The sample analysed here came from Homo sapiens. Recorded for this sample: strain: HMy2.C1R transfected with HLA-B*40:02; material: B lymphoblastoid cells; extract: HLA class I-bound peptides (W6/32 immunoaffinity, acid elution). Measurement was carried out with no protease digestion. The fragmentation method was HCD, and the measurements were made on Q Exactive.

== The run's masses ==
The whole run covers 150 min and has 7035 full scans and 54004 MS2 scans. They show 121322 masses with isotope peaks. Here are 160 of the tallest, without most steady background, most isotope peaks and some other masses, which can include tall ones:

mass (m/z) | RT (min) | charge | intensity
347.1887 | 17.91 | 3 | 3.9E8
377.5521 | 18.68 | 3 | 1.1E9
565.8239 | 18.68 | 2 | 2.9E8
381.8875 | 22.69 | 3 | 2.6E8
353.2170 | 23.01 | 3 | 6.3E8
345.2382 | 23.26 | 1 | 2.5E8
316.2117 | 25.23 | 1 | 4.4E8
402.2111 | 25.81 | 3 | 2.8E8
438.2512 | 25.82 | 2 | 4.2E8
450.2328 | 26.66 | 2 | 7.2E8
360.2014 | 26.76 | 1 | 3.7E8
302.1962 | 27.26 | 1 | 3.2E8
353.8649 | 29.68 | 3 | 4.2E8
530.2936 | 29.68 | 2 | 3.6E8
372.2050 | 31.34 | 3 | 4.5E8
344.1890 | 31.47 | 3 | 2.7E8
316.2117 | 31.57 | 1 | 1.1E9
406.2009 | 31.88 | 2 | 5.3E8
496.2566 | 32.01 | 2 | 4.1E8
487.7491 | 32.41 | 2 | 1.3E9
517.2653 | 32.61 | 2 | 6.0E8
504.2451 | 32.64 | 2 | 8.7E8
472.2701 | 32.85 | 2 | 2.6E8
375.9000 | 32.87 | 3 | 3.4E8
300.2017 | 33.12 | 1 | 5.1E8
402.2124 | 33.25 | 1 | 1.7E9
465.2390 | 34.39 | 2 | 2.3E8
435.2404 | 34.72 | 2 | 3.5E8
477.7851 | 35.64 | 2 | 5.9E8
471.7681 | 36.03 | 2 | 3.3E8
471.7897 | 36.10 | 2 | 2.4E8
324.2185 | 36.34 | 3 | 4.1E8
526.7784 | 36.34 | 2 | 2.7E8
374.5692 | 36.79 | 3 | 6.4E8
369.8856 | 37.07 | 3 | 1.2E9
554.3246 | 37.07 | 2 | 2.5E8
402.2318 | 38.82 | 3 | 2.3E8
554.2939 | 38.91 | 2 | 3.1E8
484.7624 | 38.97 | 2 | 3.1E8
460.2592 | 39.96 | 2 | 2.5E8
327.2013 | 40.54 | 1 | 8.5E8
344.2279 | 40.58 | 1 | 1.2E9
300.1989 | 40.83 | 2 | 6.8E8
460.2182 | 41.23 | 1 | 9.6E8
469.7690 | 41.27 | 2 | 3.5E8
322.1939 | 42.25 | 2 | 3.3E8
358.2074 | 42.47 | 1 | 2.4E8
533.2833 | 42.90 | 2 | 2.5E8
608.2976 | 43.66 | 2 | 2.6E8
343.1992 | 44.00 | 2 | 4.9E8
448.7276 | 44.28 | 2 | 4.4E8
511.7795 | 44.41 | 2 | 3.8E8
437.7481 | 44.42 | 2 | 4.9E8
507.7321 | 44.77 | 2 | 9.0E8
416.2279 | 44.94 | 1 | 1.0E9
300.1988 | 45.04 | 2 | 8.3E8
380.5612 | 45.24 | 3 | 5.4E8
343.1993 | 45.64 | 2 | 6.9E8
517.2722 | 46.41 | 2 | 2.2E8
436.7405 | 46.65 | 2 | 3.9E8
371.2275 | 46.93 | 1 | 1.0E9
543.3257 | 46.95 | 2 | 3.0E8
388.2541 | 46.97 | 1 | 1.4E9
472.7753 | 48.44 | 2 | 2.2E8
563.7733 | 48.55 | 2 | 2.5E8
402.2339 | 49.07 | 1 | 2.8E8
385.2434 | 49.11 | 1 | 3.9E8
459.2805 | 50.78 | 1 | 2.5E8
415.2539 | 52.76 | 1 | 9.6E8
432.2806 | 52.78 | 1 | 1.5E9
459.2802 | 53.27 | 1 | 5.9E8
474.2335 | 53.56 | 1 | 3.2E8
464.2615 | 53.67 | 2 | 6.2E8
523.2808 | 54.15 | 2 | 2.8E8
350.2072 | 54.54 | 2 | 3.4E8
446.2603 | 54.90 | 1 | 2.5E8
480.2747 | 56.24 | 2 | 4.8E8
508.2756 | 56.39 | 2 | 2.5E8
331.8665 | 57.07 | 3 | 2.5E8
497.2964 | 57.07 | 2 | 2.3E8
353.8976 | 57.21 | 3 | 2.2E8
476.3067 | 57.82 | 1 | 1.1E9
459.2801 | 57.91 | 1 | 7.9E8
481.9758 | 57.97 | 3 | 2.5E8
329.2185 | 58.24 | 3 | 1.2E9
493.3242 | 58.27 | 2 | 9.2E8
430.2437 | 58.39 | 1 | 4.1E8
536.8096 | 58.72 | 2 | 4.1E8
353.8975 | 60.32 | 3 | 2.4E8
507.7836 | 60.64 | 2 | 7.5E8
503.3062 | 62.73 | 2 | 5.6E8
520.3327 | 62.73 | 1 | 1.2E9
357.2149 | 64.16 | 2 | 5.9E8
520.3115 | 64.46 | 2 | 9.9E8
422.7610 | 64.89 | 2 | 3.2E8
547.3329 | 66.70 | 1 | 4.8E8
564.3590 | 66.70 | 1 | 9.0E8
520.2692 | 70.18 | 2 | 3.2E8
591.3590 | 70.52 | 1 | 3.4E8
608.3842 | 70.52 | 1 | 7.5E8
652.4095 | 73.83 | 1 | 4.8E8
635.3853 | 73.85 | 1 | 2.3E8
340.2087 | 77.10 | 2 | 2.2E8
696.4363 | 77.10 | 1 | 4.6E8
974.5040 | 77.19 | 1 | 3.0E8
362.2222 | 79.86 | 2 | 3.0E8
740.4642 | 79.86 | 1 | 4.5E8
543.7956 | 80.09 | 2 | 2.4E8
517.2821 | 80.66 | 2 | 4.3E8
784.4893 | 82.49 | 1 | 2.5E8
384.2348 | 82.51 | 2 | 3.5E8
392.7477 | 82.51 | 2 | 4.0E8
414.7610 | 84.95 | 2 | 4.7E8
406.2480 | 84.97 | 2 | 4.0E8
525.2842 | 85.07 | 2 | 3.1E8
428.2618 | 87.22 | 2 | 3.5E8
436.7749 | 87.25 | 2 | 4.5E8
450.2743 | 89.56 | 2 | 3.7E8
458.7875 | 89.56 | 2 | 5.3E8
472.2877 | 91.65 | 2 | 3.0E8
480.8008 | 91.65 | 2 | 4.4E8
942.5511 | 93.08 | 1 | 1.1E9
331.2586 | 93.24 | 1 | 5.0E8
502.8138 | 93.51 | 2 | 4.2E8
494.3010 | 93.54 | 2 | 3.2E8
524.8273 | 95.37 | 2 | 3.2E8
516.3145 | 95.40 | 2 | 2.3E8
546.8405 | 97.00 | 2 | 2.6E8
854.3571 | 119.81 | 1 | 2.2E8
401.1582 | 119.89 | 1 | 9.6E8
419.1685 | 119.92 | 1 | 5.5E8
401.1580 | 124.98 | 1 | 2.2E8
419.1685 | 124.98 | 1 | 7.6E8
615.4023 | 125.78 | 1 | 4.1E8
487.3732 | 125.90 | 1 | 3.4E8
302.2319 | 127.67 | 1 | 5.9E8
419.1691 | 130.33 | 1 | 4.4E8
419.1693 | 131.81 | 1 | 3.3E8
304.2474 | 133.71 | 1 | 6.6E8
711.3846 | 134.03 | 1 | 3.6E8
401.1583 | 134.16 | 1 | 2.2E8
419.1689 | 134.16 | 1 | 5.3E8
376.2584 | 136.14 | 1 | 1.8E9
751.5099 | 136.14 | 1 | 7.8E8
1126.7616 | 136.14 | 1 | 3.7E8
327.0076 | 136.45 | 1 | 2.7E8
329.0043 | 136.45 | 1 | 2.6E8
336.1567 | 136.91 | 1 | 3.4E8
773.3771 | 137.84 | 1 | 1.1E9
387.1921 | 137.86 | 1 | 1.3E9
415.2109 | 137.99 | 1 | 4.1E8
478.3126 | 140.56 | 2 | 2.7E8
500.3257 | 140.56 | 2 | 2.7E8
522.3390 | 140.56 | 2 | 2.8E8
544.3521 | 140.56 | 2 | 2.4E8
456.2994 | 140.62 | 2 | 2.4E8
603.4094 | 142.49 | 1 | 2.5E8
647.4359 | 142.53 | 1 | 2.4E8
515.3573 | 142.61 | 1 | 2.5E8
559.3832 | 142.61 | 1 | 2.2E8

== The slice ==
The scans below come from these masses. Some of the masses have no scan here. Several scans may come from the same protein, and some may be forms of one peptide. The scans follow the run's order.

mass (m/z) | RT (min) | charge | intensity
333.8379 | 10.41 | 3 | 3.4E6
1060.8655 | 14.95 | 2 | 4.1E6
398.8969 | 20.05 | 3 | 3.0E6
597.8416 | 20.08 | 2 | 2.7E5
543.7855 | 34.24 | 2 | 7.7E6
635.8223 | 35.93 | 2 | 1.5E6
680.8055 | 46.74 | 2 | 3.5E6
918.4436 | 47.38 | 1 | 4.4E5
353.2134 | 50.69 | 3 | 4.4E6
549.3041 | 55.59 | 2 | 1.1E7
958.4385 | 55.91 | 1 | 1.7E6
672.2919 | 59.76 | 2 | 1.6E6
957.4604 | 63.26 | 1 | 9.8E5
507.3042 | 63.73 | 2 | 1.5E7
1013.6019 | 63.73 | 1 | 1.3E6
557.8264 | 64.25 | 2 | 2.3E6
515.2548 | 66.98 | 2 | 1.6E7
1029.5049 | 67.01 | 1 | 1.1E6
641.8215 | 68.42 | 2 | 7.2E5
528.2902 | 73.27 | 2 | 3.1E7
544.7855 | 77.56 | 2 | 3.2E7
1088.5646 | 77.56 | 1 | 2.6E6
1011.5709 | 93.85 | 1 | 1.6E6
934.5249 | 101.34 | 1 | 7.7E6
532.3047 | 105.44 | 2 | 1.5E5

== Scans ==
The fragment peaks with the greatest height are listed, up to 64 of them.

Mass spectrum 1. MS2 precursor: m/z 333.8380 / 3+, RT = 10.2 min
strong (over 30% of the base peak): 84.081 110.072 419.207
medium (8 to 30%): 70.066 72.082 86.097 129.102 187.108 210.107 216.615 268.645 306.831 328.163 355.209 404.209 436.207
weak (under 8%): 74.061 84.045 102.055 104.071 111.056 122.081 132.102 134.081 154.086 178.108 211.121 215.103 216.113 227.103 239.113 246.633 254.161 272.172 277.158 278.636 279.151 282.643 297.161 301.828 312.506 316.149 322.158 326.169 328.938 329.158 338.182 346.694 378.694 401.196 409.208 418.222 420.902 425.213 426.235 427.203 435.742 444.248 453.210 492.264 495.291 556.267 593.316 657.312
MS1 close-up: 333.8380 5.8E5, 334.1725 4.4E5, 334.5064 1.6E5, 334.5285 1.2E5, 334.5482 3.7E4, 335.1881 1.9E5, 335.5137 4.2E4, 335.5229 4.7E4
Sequence: KDVTHPRM(+15.99)
Confidence: highly likely
Protein: T-complex protein 1 subunit gamma (CCT3, P49368)
Fragment matches: 322.158: y2, 419.207: y3, 210.107: y3++, 556.267: y4, 278.636: y4++, 657.312: y5, 329.158: y5++, 378.694: y6++, 436.207: y7++, 444.248: b4, 102.055: y1-CH4SO, 355.209: y3-CH4SO, 401.196: y3-H2O, 178.108: y3-CH4SO++, 492.264: y4-CH4SO, 593.316: y5-CH4SO, 297.161: y5-CH4SO++, 346.694: y6-CH4SO++, 404.209: y7-CH4SO++, 427.203: y7-H2O++, 227.103: b2-NH3, 326.169: b3-NH3, 426.235: b4-H2O, 282.643: b5-NH3++, 312.506: prec-CH4SO+++, 328.163: prec-NH3+++, 316.149: internal-DVT, 338.182: internal-VTH, 453.210: internal-DVTH, 70.066: imm. P, 72.082: imm. V, 74.061: imm. T, 84.081: imm. K-NH3, 110.072: imm. H

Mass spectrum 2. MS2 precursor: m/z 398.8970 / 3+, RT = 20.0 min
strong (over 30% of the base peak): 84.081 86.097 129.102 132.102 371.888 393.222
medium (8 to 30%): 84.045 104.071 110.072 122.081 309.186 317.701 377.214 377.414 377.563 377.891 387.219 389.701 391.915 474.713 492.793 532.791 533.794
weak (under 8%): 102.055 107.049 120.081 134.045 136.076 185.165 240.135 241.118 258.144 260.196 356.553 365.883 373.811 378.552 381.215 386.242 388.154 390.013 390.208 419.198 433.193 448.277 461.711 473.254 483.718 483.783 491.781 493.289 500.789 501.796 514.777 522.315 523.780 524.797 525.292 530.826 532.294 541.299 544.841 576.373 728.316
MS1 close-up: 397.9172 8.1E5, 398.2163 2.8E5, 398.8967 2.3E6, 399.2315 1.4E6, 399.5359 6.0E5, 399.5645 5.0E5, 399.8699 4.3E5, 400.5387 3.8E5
Sequence: KEM(+15.99)LTKKSTL
Confidence: almost certain
Protein: Splicing factor 3A subunit 3 (SF3A3, Q12874)
Fragment matches: 132.102: y1, 448.277: y4, 576.373: y5, 533.794: y9++, 258.144: b2, 532.294: b9++, 501.796: y9-CH4SO++, 240.135: b2-H2O, 241.118: b2-NH3, 388.154: b3-NH3, 473.254: b8-NH3++, 523.780: b9-NH3++, 377.563: prec-CH4SO+++, 393.222: prec-NH3+++, 84.045: imm. E-H2O, 84.081: imm. K-NH3, 86.097: imm. L/I, 102.055: imm. E

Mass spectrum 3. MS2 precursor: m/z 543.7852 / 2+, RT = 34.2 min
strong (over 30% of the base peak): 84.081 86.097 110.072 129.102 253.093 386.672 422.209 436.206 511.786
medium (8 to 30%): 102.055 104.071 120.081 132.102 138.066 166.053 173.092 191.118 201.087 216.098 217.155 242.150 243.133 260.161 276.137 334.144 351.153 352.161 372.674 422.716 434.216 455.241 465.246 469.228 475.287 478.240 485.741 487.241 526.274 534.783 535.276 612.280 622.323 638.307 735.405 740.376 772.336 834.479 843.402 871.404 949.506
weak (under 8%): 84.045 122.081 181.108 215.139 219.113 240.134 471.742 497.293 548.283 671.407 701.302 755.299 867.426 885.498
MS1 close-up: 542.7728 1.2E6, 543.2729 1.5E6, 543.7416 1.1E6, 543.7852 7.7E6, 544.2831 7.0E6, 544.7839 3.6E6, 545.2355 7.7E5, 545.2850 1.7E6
Sequence: HDVIM(+15.99)KSQL
Confidence: almost certain
Protein: Protein phosphatase 1 regulatory inhibitor subunit 16B (PPP1R16B, Q96T49)
Fragment matches: 132.102: y1, 260.161: y2, 475.287: y4, 622.323: y5, 735.405: y6, 834.479: y7, 949.506: y8, 253.093: b2, 352.161: b3, 465.246: b4, 612.280: b5, 740.376: b6, 478.240: b8++, 242.150: y2-H2O, 243.133: y2-NH3, 671.407: y6-CH4SO, 548.283: b5-CH4SO, 469.228: b8-H2O++, 511.786: prec-CH4SO++, 534.783: prec-H2O++, 535.276: prec-NH3++, 84.045: imm. Q-NH3, 84.081: imm. K-NH3, 86.097: imm. L/I, 110.072: imm. H

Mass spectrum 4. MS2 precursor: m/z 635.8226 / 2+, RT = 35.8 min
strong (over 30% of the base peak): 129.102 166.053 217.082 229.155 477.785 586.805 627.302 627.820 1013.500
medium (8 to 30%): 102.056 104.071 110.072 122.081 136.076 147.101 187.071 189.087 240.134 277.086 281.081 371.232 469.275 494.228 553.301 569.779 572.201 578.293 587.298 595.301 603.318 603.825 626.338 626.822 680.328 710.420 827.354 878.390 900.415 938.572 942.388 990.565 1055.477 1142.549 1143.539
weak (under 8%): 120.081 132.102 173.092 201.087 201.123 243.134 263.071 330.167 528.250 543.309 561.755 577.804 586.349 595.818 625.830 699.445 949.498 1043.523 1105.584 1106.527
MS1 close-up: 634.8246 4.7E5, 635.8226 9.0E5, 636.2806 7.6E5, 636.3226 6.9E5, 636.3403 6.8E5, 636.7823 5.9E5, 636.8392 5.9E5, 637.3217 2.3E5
Sequence: KEISKLYQDM(+15.99)
Confidence: almost certain
Protein: Coiled-coil domain-containing protein 152 (CCDC152, Q4G0S7)
Fragment matches: 166.053: y1, 281.081: y2, 572.201: y4, 900.415: y7, 1013.500: y8, 1142.549: y9, 371.232: b3, 586.349: b5, 699.445: b6, 990.565: b8, 1105.584: b9, 553.301: b9++, 217.082: y2-CH4SO, 263.071: y2-H2O, 949.498: y8-CH4SO, 240.134: b2-H2O, 603.825: prec-CH4SO++, 626.822: prec-H2O++, 627.302: prec-NH3++, 330.167: internal-EIS, 102.056: imm. E, 136.076: imm. Y

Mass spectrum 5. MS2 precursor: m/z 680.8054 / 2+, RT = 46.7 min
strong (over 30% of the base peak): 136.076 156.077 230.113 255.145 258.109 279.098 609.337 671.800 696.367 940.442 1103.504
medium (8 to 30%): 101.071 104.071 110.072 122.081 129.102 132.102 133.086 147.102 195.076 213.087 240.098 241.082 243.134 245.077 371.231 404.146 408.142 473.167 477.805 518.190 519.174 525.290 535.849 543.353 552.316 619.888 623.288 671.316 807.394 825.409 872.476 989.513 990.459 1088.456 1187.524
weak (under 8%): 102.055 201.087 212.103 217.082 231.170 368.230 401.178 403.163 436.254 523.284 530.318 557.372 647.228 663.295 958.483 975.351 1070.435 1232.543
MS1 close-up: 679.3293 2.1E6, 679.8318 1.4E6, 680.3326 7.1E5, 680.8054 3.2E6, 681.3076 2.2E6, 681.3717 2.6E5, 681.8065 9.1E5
Sequence: QEYDESGPSIVH
Confidence: almost certain
Protein: Actin, cytoplasmic 2 (ACTG1, P63261) (or a close relative)
Fragment matches: 156.077: y1, 255.145: y2, 368.230: y3, 552.316: y5, 609.337: y6, 696.367: y7, 825.409: y8, 940.442: y9, 1103.504: y10, 1232.543: y11, 258.109: b2, 807.394: y8-H2O, 240.098: b2-H2O, 241.082: b2-NH3, 403.163: b3-H2O, 404.146: b3-NH3, 518.190: b4-H2O, 519.174: b4-NH3, 647.228: b5-H2O, 1088.456: b10-H2O, 1187.524: b11-H2O, 101.071: a1, 230.113: a2, 671.800: prec-H2O++, 217.082: internal-ES, 245.077: internal-DE, 279.098: internal-YD, 408.142: internal-EYD, 102.055: imm. E, 110.072: imm. H, 136.076: imm. Y

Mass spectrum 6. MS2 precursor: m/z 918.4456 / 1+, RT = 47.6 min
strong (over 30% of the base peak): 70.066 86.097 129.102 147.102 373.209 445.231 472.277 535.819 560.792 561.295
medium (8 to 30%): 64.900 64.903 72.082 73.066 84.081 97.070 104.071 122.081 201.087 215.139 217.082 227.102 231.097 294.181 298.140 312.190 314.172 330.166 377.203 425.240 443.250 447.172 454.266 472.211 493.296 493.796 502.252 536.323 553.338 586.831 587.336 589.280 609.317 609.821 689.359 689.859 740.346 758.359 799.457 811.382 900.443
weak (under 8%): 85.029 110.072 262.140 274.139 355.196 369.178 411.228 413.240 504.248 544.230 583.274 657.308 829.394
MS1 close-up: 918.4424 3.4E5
Sequence: SEETPLTAA
Confidence: almost certain
Protein: Large ribosomal subunit protein mL41 (MRPL41, Q8IXM3)
Fragment matches: 262.140: y3, 472.277: y5, 217.082: b2, 447.172: b4, 544.230: b5, 657.308: b6, 758.359: b7, 829.394: b8, 454.266: y5-H2O, 740.346: b7-H2O, 811.382: b8-H2O, 294.181: internal-TPL-H2O, 312.190: internal-TPL, 413.240: internal-TPLT, 70.066: imm. P, 86.097: imm. L/I

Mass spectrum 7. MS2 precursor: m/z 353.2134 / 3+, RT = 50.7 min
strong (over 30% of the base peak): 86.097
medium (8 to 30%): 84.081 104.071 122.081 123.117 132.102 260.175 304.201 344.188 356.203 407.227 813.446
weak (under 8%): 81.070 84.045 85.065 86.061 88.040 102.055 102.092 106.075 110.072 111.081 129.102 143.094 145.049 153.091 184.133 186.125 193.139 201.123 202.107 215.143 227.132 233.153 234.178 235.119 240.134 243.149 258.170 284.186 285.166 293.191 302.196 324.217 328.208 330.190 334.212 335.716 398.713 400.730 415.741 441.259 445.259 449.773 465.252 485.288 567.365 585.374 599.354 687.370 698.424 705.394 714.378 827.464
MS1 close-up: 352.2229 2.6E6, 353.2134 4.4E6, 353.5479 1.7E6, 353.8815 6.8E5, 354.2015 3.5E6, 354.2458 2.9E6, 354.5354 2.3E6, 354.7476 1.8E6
Sequence: KEKVNVDII
Confidence: almost certain
Protein: Putative PIP5K1A and PSMD4-like protein (PIPSL, A2A3N6) (or a close relative)
Fragment matches: 132.102: y1, 599.354: b5, 698.424: b6, 813.446: b7, 407.227: b7++, 240.134: b2-H2O, 398.713: b7-NH3++, 84.045: imm. E-H2O, 84.081: imm. K-NH3, 86.097: imm. L/I, 88.040: imm. D, 102.055: imm. E

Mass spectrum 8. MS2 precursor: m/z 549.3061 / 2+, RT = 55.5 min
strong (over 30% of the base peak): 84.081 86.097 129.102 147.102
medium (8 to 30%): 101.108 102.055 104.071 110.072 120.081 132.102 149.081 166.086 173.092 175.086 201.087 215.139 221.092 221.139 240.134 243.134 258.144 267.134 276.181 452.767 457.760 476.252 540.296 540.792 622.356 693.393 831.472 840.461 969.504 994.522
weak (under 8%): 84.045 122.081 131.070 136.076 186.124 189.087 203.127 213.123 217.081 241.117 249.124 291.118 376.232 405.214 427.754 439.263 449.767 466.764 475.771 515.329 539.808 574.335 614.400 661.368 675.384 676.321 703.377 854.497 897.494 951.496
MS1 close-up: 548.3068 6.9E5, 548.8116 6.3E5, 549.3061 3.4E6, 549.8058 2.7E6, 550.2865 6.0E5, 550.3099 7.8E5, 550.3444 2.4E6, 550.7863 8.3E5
Sequence: KEFAGKGLTF
Confidence: almost certain
Protein: Phosphomannomutase 2 (PMM2, O15305)
Fragment matches: 166.086: y1, 267.134: y2, 622.356: y6, 693.393: y7, 840.461: y8, 969.504: y9, 258.144: b2, 405.214: b3, 476.252: b4, 661.368: b6, 831.472: b8, 466.764: b9++, 249.124: y2-H2O, 675.384: y7-H2O, 951.496: y9-H2O, 240.134: b2-H2O, 241.117: b2-NH3, 457.760: b9-H2O++, 101.108: a1, 540.296: prec-H2O++, 540.792: prec-NH3++, 84.045: imm. E-H2O, 84.081: imm. K-NH3, 86.097: imm. L/I, 102.055: imm. E, 120.081: imm. F

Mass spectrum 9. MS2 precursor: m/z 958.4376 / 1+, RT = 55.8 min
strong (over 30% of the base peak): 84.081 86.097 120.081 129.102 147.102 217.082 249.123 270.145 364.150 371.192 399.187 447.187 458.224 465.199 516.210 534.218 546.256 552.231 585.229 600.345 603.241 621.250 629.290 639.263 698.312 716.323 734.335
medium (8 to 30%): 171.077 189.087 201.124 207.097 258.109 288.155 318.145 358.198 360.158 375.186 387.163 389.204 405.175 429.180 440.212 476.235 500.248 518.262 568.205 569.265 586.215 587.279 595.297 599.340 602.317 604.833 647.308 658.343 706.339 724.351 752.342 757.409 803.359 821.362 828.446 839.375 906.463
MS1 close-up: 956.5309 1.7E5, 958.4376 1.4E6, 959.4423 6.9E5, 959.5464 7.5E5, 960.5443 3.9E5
Sequence: SEFTSSLST
Confidence: almost certain
Protein: Serine/threonine-protein phosphatase 6 regulatory subunit 3 (PPP6R3, Q5H9R7)
Fragment matches: 207.097: y2, 595.297: y6, 217.082: b2, 364.150: b3, 465.199: b4, 552.231: b5, 639.263: b6, 752.342: b7, 839.375: b8, 389.204: y4-H2O, 476.235: y5-H2O, 724.351: y7-H2O, 447.187: b4-H2O, 534.218: b5-H2O, 621.250: b6-H2O, 734.335: b7-H2O, 821.362: b8-H2O, 189.087: a2, 270.145: internal-SSL-H2O, 288.155: internal-SSL, 375.186: internal-SSLS, 86.097: imm. L/I, 120.081: imm. F

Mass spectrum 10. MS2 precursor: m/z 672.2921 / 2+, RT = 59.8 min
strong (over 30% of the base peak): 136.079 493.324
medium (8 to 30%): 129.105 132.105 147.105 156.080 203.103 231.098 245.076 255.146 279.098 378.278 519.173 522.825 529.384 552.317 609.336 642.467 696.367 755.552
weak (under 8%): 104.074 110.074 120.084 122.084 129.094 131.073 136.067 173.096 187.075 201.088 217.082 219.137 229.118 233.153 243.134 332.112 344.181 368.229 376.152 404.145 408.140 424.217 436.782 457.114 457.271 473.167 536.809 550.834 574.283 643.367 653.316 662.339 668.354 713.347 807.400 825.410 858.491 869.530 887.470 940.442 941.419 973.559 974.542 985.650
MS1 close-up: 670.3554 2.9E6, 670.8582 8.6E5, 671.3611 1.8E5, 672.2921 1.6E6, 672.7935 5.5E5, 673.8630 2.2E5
Compared with scan 5, the neutral mass is about 17.03 Da lighter. Recurring here: that scan's y2, y3, y5, y6, y7, y8 and y9.
Sequence: (-17.03)-QEYDESGPSIVH
Confidence: almost certain
Protein: Actin, cytoplasmic 2 (ACTG1, P63261) (or a close relative)
Fragment matches: 255.146: y2, 368.229: y3, 552.317: y5, 609.336: y6, 696.367: y7, 825.410: y8, 940.442: y9, 404.145: b3, 519.173: b4, 807.400: y8-H2O, 376.152: a3

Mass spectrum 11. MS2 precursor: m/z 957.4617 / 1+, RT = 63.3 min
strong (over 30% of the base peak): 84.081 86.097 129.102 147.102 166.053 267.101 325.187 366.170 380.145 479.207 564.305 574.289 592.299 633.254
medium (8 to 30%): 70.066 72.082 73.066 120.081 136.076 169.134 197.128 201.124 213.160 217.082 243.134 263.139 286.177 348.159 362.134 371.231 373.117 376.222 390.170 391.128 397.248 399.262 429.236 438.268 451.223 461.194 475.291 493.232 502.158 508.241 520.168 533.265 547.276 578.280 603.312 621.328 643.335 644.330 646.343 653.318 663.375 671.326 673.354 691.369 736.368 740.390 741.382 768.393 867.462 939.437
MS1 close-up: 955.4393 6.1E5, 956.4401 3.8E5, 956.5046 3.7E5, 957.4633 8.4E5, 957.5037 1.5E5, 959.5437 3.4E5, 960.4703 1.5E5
Sequence: SEYVLVTM(+15.99)
Confidence: almost certain
Protein: Folliculin-interacting protein 1 (FNIP1, Q8TF40)
Fragment matches: 166.053: y1, 267.101: y2, 366.170: y3, 741.382: y6, 217.082: b2, 380.145: b3, 592.299: b5, 691.369: b6, 348.159: y3-H2O, 574.289: b5-H2O, 673.354: b6-H2O, 564.305: a5, 663.375: a6, 201.124: internal-VT, 213.160: internal-VL, 263.139: internal-YV, 376.222: internal-YVL, 475.291: internal-YVLV, 72.082: imm. V, 86.097: imm. L/I, 136.076: imm. Y

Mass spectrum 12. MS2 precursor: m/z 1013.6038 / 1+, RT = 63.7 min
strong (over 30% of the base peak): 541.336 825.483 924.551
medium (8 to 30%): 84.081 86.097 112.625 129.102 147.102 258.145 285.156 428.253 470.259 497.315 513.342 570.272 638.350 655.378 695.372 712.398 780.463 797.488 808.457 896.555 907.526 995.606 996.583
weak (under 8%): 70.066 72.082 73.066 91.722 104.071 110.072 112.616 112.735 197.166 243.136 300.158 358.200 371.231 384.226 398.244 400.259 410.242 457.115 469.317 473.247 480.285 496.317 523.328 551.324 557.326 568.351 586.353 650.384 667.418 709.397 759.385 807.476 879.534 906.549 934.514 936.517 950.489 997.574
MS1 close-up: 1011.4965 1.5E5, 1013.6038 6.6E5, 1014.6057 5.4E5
Sequence: KEAVLNGLVA
Confidence: almost certain
Protein: ATP synthase F(0) complex subunit g, mitochondrial (ATP5MG, O75964)
Fragment matches: 586.353: y6, 258.145: b2, 428.253: b4, 541.336: b5, 655.378: b6, 712.398: b7, 825.483: b8, 924.551: b9, 523.328: b5-H2O, 638.350: b6-NH3, 695.372: b7-NH3, 807.476: b8-H2O, 808.457: b8-NH3, 906.549: b9-H2O, 907.526: b9-NH3, 513.342: a5, 797.488: a8, 896.555: a9, 285.156: internal-LNG, 300.158: internal-EAV, 384.226: internal-VLNG, 72.082: imm. V, 84.081: imm. K-NH3, 86.097: imm. L/I

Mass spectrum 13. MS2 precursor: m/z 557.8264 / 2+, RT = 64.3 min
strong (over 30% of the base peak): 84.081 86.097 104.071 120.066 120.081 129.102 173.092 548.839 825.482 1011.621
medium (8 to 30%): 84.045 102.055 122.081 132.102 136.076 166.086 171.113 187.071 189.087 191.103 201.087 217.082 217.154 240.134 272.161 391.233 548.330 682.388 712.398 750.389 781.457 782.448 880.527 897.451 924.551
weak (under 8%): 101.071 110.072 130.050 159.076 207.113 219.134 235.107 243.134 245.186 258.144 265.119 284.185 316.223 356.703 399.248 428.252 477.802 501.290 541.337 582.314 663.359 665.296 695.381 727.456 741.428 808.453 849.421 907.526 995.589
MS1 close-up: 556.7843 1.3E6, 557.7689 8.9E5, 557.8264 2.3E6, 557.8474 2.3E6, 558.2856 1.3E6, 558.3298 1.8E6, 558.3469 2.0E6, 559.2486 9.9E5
Against scan 12, this peptide measures about 101.04 Da heavier. Shared peaks include scan 12's b2, b4, b5, b7, b8 and b9.
Sequence: KEAVLNGLVAT
Confidence: almost certain
Protein: ATP synthase F(0) complex subunit g, mitochondrial (ATP5MG, O75964)
Fragment matches: 120.066: y1, 191.103: y2, 258.144: b2, 428.252: b4, 541.337: b5, 712.398: b7, 356.703: b7++, 825.482: b8, 924.551: b9, 995.589: b10, 102.055: y1-H2O, 173.092: y2-H2O, 272.161: y3-H2O, 240.134: b2-H2O, 808.453: b8-NH3, 907.526: b9-NH3, 84.045: imm. E-H2O, 84.081: imm. K-NH3, 86.097: imm. L/I

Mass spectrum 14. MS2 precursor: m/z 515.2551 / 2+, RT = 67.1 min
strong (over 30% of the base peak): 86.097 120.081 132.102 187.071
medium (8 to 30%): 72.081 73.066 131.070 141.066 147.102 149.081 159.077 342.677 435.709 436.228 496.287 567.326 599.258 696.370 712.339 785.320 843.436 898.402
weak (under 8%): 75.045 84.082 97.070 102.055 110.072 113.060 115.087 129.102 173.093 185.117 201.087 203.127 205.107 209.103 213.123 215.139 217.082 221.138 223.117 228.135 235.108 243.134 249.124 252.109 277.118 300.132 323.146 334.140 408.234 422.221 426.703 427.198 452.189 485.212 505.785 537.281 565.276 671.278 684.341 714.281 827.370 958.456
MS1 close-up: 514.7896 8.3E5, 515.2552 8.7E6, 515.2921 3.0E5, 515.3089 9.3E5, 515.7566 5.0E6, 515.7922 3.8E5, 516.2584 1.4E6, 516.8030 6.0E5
Sequence: ADFEAHNIL
Confidence: almost certain
Protein: GMP synthase [glutamine-hydrolyzing] (GMPS, P49915)
Fragment matches: 132.102: y1, 496.287: y4, 567.326: y5, 696.370: y6, 843.436: y7, 422.221: y7++, 958.456: y8, 187.071: b2, 334.140: b3, 671.278: b6, 785.320: b7, 898.402: b8, 159.077: a2, 173.093: internal-EA-CO, 201.087: internal-EA, 209.103: internal-AH, 228.135: internal-NI, 249.124: internal-FE-CO, 252.109: internal-HN, 277.118: internal-FE, 323.146: internal-AHN, 436.228: internal-AHNI, 452.189: internal-EAHN, 485.212: internal-FEAH, 86.097: imm. L/I, 102.055: imm. E, 110.072: imm. H, 120.081: imm. F

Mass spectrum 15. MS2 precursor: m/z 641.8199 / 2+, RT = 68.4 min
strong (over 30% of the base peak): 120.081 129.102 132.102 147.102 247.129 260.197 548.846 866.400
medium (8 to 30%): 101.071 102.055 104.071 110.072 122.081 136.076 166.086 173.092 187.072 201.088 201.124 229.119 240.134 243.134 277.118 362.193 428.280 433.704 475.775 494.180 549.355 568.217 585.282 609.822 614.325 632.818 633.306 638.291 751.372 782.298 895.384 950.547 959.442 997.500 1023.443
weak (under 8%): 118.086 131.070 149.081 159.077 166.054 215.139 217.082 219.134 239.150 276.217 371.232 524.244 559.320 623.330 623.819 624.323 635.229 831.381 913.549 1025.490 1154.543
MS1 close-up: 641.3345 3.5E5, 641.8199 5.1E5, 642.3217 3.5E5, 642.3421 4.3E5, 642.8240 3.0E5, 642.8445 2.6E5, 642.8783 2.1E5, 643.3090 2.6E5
Sequence: KEM(+15.99)DDFLQKL
Confidence: almost certain
Protein: Phosphomannomutase 2 (PMM2, O15305)
Fragment matches: 132.102: y1, 260.197: y2, 1025.490: y8, 1154.543: y9, 635.229: b5, 782.298: b6, 895.384: b7, 1023.443: b8, 371.232: y3-NH3, 240.134: b2-H2O, 831.381: b7-CH4SO, 959.442: b8-CH4SO, 609.822: prec-CH4SO++, 632.818: prec-H2O++, 633.306: prec-NH3++, 101.071: imm. Q, 102.055: imm. E, 120.081: imm. F

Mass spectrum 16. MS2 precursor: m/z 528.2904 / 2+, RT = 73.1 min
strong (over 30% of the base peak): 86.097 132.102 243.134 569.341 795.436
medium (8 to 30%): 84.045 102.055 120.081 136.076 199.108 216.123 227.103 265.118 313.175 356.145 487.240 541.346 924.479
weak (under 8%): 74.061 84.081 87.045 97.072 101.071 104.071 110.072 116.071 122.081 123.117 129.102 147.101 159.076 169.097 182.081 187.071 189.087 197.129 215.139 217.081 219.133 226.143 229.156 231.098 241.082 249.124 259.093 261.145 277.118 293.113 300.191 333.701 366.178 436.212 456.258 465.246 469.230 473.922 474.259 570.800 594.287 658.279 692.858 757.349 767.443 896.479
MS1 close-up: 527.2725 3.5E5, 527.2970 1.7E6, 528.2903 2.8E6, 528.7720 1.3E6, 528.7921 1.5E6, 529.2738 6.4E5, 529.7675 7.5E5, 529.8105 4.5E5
Sequence: RELGLPEEL
Confidence: more likely than not
Competing matches: GLRELPEEI (less likely)
Protein: GMP synthase [glutamine-hydrolyzing] (GMPS, P49915), if the peptide is right
Fragment matches for the first candidate: 132.102: y1, 261.145: y2, 487.240: y4, 456.258: b4, 569.341: b5, 333.701: b6++, 795.436: b7, 924.479: b8, 243.134: y2-H2O, 469.230: y4-H2O, 541.346: a5, 767.443: a7, 896.479: a8, 199.108: internal-PE-CO, 227.103: internal-PE, 231.098: internal-EE-CO, 241.082: internal-EE-H2O, 259.093: internal-EE, 356.145: internal-PEE, 84.045: imm. E-H2O, 86.097: imm. L/I, 102.055: imm. E

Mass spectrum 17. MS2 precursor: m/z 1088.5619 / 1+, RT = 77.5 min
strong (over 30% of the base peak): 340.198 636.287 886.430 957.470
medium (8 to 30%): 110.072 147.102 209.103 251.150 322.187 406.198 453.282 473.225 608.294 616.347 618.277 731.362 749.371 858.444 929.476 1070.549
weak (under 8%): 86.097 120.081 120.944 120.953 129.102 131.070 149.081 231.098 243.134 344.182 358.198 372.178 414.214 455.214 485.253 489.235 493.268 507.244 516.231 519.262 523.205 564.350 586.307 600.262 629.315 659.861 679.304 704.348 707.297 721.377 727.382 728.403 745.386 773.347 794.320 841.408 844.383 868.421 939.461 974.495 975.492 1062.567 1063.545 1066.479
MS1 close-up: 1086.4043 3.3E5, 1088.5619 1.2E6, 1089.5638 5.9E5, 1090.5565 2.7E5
Sequence: TELEYIHAL
Confidence: almost certain
Protein: Exocyst complex component 4 (EXOC4, Q96A65)
Fragment matches: 340.198: y3, 453.282: y4, 616.347: y5, 745.386: y6, 231.098: b2, 344.182: b3, 473.225: b4, 636.287: b5, 749.371: b6, 886.430: b7, 957.470: b8, 322.187: y3-H2O, 727.382: y6-H2O, 455.214: b4-H2O, 618.277: b5-H2O, 731.362: b6-H2O, 868.421: b7-H2O, 939.461: b8-H2O, 608.294: a5, 721.377: a6, 929.476: a8, 1070.549: prec-H2O, 209.103: internal-HA, 243.134: internal-EL, 251.150: internal-IH, 372.178: internal-ELE, 406.198: internal-LEY, 414.214: internal-YIH, 485.253: internal-YIHA, 86.097: imm. L/I, 110.072: imm. H

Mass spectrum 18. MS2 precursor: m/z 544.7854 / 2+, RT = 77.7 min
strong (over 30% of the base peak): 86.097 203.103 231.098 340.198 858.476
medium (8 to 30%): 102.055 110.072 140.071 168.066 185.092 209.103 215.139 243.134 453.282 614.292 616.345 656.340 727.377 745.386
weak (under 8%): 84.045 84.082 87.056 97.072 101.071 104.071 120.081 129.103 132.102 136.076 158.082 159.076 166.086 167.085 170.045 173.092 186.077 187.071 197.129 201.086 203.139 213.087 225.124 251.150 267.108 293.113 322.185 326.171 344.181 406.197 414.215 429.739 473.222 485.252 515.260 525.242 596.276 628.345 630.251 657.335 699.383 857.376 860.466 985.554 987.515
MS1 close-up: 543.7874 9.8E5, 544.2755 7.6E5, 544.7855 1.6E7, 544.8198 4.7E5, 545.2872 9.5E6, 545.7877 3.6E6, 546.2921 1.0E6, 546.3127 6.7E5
Same neutral mass as scan 17, in a different charge state and at about the same time. Shared peaks include scan 17's b2, b3, b4, y3, y4, y5 and y6.
Sequence: TELEYIHAL
Confidence: almost certain
Protein: Exocyst complex component 4 (EXOC4, Q96A65)
Fragment matches: 132.102: y1, 203.139: y2, 340.198: y3, 453.282: y4, 616.345: y5, 745.386: y6, 858.476: y7, 429.739: y7++, 987.515: y8, 231.098: b2, 344.181: b3, 473.222: b4, 322.185: y3-H2O, 727.377: y6-H2O, 485.252: y8-H2O++, 213.087: b2-H2O, 326.171: b3-H2O, 203.103: a2, 209.103: internal-HA, 215.139: internal-EL-CO, 225.124: internal-EL-H2O, 243.134: internal-EL, 251.150: internal-IH, 293.113: internal-EY, 406.197: internal-LEY, 414.215: internal-YIH, 84.045: imm. E-H2O, 86.097: imm. L/I, 102.055: imm. E, 110.072: imm. H, 136.076: imm. Y

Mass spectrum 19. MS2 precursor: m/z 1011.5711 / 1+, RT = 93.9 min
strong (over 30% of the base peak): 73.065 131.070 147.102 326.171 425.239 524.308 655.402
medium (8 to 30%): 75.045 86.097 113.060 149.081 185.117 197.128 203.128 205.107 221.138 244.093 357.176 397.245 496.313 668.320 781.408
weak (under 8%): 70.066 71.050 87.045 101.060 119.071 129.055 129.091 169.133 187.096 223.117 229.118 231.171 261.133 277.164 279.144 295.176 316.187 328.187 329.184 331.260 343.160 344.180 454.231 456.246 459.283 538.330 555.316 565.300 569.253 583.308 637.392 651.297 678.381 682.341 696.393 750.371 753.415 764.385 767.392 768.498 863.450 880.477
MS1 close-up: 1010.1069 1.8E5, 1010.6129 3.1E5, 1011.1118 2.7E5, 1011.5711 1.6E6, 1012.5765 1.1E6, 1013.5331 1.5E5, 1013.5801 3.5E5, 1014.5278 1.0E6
Sequence: NEIPVEVVL
Confidence: almost certain
Protein: GMP synthase [glutamine-hydrolyzing] (GMPS, P49915)
Fragment matches: 231.171: y2, 459.283: y4, 655.402: y6, 244.093: b2, 357.176: b3, 454.231: b4, 682.341: b6, 781.408: b7, 880.477: b8, 637.392: y6-H2O, 764.385: b7-NH3, 863.450: b8-NH3, 329.184: a3, 753.415: a7, 326.171: internal-PVE, 328.187: internal-VEV, 425.239: internal-PVEV, 524.308: internal-PVEVV, 70.066: imm. P, 86.097: imm. L/I

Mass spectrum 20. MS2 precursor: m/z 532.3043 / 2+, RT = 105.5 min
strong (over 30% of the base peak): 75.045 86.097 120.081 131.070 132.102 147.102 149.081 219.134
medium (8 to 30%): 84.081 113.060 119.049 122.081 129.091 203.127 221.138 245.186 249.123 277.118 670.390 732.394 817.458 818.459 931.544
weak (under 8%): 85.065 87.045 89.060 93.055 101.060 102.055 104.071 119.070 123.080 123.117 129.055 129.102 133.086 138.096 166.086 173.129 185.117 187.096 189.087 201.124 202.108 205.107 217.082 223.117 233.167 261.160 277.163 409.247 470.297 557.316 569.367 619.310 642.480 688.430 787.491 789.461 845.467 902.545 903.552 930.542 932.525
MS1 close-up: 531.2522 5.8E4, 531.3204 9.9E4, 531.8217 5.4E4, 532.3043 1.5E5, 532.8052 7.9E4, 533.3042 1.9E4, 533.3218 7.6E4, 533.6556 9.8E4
Sequence: FEVKDLLSL
Confidence: almost certain
Protein: Cyclin-G1 (CCNG1, P51959)
Fragment matches: 132.102: y1, 219.134: y2, 688.430: y6, 787.491: y7, 277.118: b2, 619.310: b5, 732.394: b6, 845.467: b7, 201.124: y2-H2O, 249.123: a2, 470.297: internal-KDLL, 84.081: imm. K-NH3, 86.097: imm. L/I, 102.055: imm. E, 120.081: imm. F

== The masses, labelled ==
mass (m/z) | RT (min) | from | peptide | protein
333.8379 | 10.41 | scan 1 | KDVTHPRM(+15.99) | CCT3
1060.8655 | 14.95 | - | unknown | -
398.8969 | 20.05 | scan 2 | KEM(+15.99)LTKKSTL | SF3A3
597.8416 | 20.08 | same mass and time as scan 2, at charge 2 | KEM(+15.99)LTKKSTL | SF3A3
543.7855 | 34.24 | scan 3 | HDVIM(+15.99)KSQL | PPP1R16B
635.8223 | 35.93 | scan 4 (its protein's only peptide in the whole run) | KEISKLYQDM(+15.99) | CCDC152 (rests on one peptide)
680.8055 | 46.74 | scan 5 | QEYDESGPSIVH | ACTG1 (or a close relative)
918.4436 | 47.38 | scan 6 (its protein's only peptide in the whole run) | SEETPLTAA | MRPL41 (rests on one peptide)
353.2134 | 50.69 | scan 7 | KEKVNVDII | PIPSL (or a close relative)
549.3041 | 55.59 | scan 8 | KEFAGKGLTF | PMM2
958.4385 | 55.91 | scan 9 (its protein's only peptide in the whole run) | SEFTSSLST | PPP6R3 (rests on one peptide)
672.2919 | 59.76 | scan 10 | (-17.03)-QEYDESGPSIVH | ACTG1 (or a close relative)
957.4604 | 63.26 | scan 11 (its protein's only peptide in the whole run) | SEYVLVTM(+15.99) | FNIP1 (rests on one peptide)
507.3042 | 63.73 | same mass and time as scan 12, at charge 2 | KEAVLNGLVA | ATP5MG
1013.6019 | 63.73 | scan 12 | KEAVLNGLVA | ATP5MG
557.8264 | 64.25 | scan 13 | KEAVLNGLVAT | ATP5MG
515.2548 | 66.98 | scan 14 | ADFEAHNIL | GMPS
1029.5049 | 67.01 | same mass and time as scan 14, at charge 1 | ADFEAHNIL | GMPS
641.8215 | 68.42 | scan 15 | KEM(+15.99)DDFLQKL | PMM2
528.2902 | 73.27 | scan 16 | RELGLPEEL (uncertain) | GMPS, if the peptide is right
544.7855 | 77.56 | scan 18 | TELEYIHAL | EXOC4
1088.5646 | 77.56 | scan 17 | TELEYIHAL | EXOC4
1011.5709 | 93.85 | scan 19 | NEIPVEVVL | GMPS
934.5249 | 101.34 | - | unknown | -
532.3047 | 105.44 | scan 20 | FEVKDLLSL | CCNG1

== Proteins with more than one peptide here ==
- Scans 8 and 15: 2 peptides of Phosphomannomutase 2 (PMM2, O15305). These scans cover residues 26-35 and 163-172 of its 246 residues.
- Scans 12 and 13: 2 peptides of ATP synthase F(0) complex subunit g, mitochondrial (ATP5MG, O75964). These scans cover residues 71-81 of its 103 residues.
- Scans 14 and 19: 2 peptides of GMP synthase [glutamine-hydrolyzing] (GMPS, P49915). These scans cover residues 591-599 and 655-663 of its 693 residues. Scan 16 may belong here too.